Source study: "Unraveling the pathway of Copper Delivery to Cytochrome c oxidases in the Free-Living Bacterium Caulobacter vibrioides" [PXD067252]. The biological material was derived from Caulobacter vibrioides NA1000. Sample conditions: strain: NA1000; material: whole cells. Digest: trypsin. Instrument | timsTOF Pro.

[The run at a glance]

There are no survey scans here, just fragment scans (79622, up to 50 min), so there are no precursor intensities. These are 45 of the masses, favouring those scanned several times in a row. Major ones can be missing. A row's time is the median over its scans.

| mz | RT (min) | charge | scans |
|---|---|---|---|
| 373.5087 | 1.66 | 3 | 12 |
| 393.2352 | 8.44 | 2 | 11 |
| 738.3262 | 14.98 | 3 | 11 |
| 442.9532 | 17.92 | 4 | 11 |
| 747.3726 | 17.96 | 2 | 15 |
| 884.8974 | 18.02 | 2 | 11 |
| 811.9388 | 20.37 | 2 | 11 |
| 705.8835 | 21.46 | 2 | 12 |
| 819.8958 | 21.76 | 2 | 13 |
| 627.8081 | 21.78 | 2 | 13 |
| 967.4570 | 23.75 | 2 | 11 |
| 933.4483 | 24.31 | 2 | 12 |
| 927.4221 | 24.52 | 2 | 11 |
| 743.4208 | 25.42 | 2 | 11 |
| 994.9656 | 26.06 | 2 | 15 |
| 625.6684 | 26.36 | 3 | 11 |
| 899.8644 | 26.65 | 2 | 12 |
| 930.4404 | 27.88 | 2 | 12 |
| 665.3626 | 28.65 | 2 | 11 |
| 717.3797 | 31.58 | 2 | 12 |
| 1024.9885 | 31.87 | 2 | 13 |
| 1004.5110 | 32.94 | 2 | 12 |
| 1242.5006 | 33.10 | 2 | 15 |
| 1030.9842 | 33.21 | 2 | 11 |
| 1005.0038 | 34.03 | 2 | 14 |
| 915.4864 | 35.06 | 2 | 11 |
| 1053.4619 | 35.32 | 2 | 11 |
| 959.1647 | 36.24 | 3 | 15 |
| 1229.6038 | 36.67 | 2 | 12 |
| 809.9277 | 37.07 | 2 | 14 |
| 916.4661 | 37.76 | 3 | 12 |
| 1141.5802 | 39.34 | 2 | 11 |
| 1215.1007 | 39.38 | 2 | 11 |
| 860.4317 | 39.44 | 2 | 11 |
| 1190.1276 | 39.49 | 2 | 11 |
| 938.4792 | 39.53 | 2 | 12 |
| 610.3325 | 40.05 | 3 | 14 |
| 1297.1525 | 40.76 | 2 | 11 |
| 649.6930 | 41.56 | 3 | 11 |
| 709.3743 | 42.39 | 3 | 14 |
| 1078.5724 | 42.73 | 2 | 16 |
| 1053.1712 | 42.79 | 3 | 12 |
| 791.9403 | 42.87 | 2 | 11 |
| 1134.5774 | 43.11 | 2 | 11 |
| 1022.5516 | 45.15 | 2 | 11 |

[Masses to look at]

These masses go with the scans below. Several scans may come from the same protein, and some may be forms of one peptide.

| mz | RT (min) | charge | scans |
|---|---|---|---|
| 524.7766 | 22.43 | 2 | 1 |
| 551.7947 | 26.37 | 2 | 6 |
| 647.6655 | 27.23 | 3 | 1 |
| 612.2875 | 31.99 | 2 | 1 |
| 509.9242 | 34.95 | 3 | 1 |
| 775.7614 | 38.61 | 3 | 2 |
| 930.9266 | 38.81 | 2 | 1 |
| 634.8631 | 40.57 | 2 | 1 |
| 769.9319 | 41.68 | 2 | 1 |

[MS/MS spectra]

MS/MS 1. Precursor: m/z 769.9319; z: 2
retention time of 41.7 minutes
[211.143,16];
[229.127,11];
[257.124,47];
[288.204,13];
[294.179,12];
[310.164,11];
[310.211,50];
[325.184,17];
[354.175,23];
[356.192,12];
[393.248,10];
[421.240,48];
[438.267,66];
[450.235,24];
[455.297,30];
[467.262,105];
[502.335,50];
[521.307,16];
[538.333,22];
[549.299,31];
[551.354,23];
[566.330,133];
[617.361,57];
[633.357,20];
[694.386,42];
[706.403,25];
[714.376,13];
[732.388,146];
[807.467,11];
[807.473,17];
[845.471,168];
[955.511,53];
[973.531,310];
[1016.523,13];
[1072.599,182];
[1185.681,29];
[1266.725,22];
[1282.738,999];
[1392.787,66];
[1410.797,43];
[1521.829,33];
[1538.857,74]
Interpretation: AGQPLVQLDDTLLR (0.99)
Protein: RND family efflux transporter, MFP subunit (CCNA_03300, A0A0H3CC02)
Assignments:
ion	m/z
int PL	211.143
a3	229.127
b3	257.124
y2	288.204
int PLV	310.211
b4	354.175
b5-NH3	450.235
b5	467.262
y4	502.335
a6	538.333
b6-NH3	549.299
int PLVQL	551.354
b6	566.330
y5	617.361
y11-NH3^2	633.357
b7	694.386
y6-H2O	714.376
y6	732.388
b8	807.473
y7	845.471
y8-H2O	955.511
y8	973.531
y9	1072.599
y10	1185.681
y11	1282.738
y12-H2O	1392.787
y12	1410.797
parent	1538.857

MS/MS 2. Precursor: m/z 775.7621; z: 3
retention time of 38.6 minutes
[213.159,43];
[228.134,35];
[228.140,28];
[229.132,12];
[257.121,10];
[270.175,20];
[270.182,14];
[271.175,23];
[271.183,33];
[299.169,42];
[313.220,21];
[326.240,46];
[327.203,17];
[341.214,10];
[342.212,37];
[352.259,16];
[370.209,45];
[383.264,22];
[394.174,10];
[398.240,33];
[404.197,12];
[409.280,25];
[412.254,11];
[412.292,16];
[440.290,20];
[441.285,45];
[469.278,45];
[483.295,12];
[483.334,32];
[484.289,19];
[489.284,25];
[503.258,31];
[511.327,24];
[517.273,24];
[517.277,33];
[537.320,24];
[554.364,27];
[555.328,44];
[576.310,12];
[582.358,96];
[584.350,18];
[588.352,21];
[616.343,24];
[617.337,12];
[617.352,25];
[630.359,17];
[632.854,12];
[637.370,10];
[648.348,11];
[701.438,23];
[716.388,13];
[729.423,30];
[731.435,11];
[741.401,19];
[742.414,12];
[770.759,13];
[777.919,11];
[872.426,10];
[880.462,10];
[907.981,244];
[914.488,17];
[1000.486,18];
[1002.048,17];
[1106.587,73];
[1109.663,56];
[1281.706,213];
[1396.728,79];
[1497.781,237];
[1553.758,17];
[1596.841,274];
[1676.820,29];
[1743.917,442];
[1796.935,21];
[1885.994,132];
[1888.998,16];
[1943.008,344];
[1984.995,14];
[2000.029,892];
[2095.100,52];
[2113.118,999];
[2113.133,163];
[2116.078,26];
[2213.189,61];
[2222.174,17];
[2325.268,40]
Interpretation: IVLGGAAFVTDGDVIRPAQQAAR (0.99)
Protein: RND family efflux transporter, MFP subunit (CCNA_03300, A0A0H3CC02)
Assignments:
ion	m/z
b2	213.159
int LGG	228.134
y2-NH3	229.132
int VLG	270.182
int LGGA	299.169
b3	326.240
int VLGG	327.203
b4	383.264
a5	412.292
b5	440.290
int DVIR	484.289
b6	511.327
a7	554.364
y10^2	555.328
b7	582.358
a8	701.438
b8	729.423
y7	741.401
y8-NH3	880.462
y17^2	907.981
y22^2	1106.587
y10	1109.663
y12	1281.706
y13	1396.728
y14	1497.781
y15	1596.841
y16	1743.917
y17-H2O	1796.935
y18	1885.994
y19	1943.008
y20	2000.029
y21-H2O	2095.100
y21	2113.118
parent	2325.268

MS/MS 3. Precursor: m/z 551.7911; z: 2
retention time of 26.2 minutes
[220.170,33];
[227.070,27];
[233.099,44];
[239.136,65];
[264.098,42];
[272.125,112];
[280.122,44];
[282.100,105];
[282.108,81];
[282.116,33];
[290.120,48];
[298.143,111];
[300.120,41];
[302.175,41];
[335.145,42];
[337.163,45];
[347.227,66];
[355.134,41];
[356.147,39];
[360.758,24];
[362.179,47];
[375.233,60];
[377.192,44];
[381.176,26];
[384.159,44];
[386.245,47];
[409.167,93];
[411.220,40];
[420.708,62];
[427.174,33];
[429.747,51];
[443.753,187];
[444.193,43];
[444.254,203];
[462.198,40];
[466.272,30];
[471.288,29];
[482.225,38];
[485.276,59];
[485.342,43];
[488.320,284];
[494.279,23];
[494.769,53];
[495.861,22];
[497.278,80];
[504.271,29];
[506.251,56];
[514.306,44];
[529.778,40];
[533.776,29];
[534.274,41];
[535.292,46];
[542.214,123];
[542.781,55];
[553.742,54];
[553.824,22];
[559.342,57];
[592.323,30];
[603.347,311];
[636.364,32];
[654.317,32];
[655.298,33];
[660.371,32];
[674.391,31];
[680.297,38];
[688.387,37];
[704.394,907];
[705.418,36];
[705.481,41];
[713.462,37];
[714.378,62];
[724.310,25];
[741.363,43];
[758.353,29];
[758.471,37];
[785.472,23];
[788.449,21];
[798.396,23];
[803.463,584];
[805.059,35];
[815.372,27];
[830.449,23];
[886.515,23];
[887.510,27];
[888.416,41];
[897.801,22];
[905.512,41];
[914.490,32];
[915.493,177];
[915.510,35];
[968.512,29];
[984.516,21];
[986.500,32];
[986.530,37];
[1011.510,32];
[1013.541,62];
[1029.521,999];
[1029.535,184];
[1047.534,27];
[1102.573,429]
Interpretation: no peptide assigned

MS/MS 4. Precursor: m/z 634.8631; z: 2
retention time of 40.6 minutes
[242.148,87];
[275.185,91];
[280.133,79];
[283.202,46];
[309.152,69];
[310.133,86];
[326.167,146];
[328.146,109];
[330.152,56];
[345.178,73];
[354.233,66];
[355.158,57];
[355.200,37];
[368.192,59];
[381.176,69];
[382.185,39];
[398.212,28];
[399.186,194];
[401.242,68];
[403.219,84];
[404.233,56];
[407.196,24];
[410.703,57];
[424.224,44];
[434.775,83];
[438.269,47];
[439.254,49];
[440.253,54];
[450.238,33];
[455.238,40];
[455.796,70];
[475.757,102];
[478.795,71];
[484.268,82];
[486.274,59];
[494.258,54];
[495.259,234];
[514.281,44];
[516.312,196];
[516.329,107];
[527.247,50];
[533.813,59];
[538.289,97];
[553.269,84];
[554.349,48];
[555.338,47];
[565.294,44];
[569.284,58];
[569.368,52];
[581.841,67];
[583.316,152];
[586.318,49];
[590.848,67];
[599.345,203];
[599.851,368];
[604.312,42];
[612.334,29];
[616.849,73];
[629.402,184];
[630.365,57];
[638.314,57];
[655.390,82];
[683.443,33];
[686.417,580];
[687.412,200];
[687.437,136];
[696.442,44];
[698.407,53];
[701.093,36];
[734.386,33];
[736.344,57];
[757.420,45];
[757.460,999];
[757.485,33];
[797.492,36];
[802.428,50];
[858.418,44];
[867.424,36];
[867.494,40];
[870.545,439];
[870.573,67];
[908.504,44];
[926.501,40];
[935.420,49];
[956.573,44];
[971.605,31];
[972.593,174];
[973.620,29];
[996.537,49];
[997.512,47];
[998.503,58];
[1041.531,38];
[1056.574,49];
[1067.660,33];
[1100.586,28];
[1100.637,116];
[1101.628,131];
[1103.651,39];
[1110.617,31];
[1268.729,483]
Interpretation: APETLAGLIEVR (0.99)
Protein: Serine kinase/phosphatase HprK (hprK, A0A0H3C5G7)
Assignments:
ion	m/z
b3-H2O	280.133
b4-H2O	381.176
b4	399.186
b5-H2O	494.258
y4	516.312
b6-H2O	565.294
b6	583.316
y11^2	599.345
y5	629.402
y6	686.417
y7	757.460
y8	870.545
y9	971.605
y10	1100.637
parent	1268.729

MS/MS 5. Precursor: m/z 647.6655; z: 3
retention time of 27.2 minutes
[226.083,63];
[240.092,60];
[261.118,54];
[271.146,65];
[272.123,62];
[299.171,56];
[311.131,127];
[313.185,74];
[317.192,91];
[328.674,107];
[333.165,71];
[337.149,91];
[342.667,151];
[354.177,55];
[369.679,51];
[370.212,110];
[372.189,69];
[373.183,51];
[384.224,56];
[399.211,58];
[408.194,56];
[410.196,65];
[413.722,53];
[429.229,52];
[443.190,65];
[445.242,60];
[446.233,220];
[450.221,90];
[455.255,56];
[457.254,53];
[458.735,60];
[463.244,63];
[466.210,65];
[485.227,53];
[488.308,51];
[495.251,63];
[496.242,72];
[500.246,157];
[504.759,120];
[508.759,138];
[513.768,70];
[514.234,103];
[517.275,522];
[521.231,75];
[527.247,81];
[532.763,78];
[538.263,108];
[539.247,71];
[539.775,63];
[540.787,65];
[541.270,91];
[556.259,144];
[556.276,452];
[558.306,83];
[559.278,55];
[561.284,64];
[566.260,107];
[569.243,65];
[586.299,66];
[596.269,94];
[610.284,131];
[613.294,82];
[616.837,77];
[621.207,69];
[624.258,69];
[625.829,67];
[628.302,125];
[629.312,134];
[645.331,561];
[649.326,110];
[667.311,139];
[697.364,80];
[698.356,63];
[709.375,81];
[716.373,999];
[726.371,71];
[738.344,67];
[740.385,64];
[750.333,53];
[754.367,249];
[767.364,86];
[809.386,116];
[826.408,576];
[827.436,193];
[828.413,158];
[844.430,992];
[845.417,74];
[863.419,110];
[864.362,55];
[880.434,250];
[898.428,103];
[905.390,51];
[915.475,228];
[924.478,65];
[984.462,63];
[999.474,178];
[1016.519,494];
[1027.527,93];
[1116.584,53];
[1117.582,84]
Interpretation: AQIDQQAAVTAQAQAEAAR (0.99)
Protein: RND family efflux transporter, MFP subunit (CCNA_03300, A0A0H3CC02)
Assignments:
ion	m/z
int AEA	272.123
b3	313.185
y3	317.192
int QAAV	370.212
int TAQA	372.189
b4-H2O	410.196
int DQQA	443.190
y4	446.233
y5-NH3	500.246
y10^2	508.759
y5	517.275
b5-H2O	538.263
b5-NH3	539.247
b5	556.276
y6-NH3	628.302
y6	645.331
b6-NH3	667.311
y7-H2O	698.356
y7	716.373
b7-NH3	738.344
b8-NH3	809.386
b8	826.408
y8	844.430
y9-NH3	898.428
y9	915.475
y10-NH3	999.474
y10	1016.519

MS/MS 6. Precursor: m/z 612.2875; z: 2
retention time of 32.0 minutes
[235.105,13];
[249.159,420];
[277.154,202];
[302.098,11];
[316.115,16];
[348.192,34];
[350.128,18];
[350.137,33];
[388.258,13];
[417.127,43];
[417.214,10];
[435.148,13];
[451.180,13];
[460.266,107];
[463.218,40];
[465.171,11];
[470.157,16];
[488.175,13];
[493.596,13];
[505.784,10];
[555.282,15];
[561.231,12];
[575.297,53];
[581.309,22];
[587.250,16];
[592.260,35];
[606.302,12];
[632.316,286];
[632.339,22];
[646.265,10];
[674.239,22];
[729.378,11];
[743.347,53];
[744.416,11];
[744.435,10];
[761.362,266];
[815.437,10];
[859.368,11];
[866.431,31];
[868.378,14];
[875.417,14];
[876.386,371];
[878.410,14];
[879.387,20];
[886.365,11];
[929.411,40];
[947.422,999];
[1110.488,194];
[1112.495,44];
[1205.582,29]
Interpretation: LYADEGDWVR (0.99)
Protein: RND family efflux transporter, MFP subunit (CCNA_03300, A0A0H3CC02)
Assignments:
ion	m/z
int YA	235.105
a2	249.159
b2	277.154
int DEG	302.098
int ADE	316.115
b3	348.192
int YAD	350.137
int DEGD	417.127
y3	460.266
b4	463.218
int EGDW	488.175
y4	575.297
b5	592.260
y5	632.316
y6-H2O	743.347
y6	761.362
y7-NH3	859.368
y7	876.386
y8-H2O	929.411
y8	947.422
y9	1110.488

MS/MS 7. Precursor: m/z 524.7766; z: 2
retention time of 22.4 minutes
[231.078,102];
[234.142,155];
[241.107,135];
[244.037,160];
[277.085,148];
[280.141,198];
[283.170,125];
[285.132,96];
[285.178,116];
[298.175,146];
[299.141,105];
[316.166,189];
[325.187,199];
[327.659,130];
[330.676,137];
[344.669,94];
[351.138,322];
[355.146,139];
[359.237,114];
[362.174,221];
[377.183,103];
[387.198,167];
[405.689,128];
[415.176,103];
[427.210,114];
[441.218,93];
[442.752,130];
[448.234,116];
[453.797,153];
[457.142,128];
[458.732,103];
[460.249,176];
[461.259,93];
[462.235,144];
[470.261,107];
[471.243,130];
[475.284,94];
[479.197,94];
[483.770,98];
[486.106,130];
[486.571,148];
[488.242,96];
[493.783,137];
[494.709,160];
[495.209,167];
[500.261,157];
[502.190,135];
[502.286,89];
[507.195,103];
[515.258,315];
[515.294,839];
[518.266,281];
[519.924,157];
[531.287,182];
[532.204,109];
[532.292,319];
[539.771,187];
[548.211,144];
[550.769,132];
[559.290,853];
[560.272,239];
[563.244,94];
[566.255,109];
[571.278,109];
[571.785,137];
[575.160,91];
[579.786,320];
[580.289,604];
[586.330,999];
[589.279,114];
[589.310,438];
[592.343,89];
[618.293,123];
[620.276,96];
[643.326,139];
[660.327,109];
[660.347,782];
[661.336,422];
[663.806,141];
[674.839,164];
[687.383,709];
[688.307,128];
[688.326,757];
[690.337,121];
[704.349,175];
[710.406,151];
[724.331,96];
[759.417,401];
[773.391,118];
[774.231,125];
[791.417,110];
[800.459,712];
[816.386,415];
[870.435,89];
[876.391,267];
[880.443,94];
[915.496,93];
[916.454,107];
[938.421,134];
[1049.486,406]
Interpretation: M[Oxidation]TITAPVSGR (0.90)
Protein: RND family efflux transporter, MFP subunit (CCNA_03300, A0A0H3CC02)
Assignments:
ion	m/z
b2-H2O	231.078
b3-CH4SO	298.175
b3	362.174
b5-CH4SO	470.261
y5	515.294
y6	586.330
y7	687.383
y8	800.459
Probable second peptide in the scan: TRETAEQVAAHFSK [z=3] - y2 234.142, b3 387.198, y5 589.310, y6 660.347, b6 688.326, y7 759.417, b7 816.386

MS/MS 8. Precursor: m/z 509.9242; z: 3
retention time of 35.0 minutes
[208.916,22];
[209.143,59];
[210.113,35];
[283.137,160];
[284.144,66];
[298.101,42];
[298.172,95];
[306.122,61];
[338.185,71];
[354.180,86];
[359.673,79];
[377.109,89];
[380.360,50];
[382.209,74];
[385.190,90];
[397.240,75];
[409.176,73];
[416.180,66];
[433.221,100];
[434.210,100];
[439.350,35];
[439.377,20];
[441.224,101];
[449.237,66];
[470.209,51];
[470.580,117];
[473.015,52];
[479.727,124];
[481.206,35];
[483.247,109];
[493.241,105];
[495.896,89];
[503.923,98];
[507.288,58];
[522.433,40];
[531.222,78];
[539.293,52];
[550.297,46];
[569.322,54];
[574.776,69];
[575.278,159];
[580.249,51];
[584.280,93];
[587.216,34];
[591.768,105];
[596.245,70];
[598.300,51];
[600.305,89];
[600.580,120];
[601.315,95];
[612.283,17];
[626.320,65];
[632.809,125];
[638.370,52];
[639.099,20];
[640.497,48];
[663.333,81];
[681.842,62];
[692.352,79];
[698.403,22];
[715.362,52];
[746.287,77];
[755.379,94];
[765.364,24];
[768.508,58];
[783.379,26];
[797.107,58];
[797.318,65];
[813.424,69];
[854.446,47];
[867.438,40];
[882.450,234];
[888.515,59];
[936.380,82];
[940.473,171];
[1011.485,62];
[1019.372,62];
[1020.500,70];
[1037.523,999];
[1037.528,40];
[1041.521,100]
Interpretation: GGGWAQVVQGPSAGTR (0.30); PEEPSGRWGEAGKK (0.25); none of these (0.45)
Different peptides fit this precursor.
Protein: RND family efflux transporter, MFP subunit (CCNA_03300, A0A0H3CC02), if the peptide is right
Assignments for the leading candidate:
ion	m/z
int VQGP	382.209
parent-H2O^3	503.923
y11^2	550.297
b8	755.379
y9-H2O	854.446
b10	940.473
b11-NH3	1020.500
b11	1037.523

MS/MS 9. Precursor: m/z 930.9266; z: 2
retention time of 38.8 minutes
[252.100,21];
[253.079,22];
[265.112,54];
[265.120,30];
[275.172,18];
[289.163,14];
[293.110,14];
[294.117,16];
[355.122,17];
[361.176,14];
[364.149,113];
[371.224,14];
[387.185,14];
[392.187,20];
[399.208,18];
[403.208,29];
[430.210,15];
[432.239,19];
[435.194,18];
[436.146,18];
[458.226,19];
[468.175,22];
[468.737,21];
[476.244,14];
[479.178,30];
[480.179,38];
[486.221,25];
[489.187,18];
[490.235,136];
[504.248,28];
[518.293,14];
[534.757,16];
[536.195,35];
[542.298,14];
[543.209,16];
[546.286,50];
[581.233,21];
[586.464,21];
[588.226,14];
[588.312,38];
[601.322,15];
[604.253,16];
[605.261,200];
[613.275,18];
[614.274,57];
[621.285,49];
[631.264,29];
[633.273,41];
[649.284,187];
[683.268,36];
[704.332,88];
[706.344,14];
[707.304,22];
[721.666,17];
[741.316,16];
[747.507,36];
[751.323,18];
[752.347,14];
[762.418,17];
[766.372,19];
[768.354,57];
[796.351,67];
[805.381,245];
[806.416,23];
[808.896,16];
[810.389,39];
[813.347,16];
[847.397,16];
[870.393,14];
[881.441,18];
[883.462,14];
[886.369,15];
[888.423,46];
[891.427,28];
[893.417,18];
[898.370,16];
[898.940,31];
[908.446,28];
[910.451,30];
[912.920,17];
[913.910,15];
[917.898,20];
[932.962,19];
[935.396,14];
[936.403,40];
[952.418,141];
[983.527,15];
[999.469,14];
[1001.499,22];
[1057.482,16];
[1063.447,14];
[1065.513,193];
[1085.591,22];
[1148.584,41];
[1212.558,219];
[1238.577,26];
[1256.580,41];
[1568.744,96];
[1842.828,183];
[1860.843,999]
Interpretation: YEADGLFLM[Oxidation]TVDSNNR (0.99)
Protein: RND family efflux transporter, MFP subunit (CCNA_03300, A0A0H3CC02)
Assignments:
ion	m/z
a2	265.120
y2	289.163
b2	293.110
b3	364.149
y3	403.208
b4	479.178
y4	490.235
b5	536.195
y5-NH3	588.226
y5	605.261
a6	621.285
b6-H2O	631.264
b6	649.284
y6	704.332
a7	768.354
b7	796.351
y7	805.381
b8-H2O	891.427
y8-NH3	935.396
y8	952.418
y9-CH4SO	1001.499
y9	1065.513
y10	1212.558
b11-H2O	1238.577
b11	1256.580
y14	1568.744
parent	1860.843

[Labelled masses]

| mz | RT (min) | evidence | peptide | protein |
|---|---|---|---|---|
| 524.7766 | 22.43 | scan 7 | M[Oxidation]TITAPVSGR | RND family efflux transporter, MFP subunit (A0A0H3CC02) |
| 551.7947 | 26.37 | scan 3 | unknown | - |
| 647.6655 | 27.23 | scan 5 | AQIDQQAAVTAQAQAEAAR | RND family efflux transporter, MFP subunit (A0A0H3CC02) |
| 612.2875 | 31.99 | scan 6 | LYADEGDWVR | RND family efflux transporter, MFP subunit (A0A0H3CC02) |
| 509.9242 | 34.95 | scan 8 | GGGWAQVVQGPSAGTR (only a guess) | RND family efflux transporter, MFP subunit (A0A0H3CC02), if the peptide is right |
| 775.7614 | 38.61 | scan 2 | IVLGGAAFVTDGDVIRPAQQAAR | RND family efflux transporter, MFP subunit (A0A0H3CC02) |
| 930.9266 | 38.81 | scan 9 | YEADGLFLM[Oxidation]TVDSNNR | RND family efflux transporter, MFP subunit (A0A0H3CC02) |
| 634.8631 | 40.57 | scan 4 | APETLAGLIEVR | hprK |
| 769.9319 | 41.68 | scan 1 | AGQPLVQLDDTLLR | RND family efflux transporter, MFP subunit (A0A0H3CC02) |

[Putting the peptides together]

- Scans 1, 2, 5, 6, 7 and 9: 6 peptides of RND family efflux transporter, MFP subunit (CCNA_03300, A0A0H3CC02). These scans cover residues 99-141, 180-189, 304-319 and 347-369 of its 369 residues. Scan 8 may belong here too.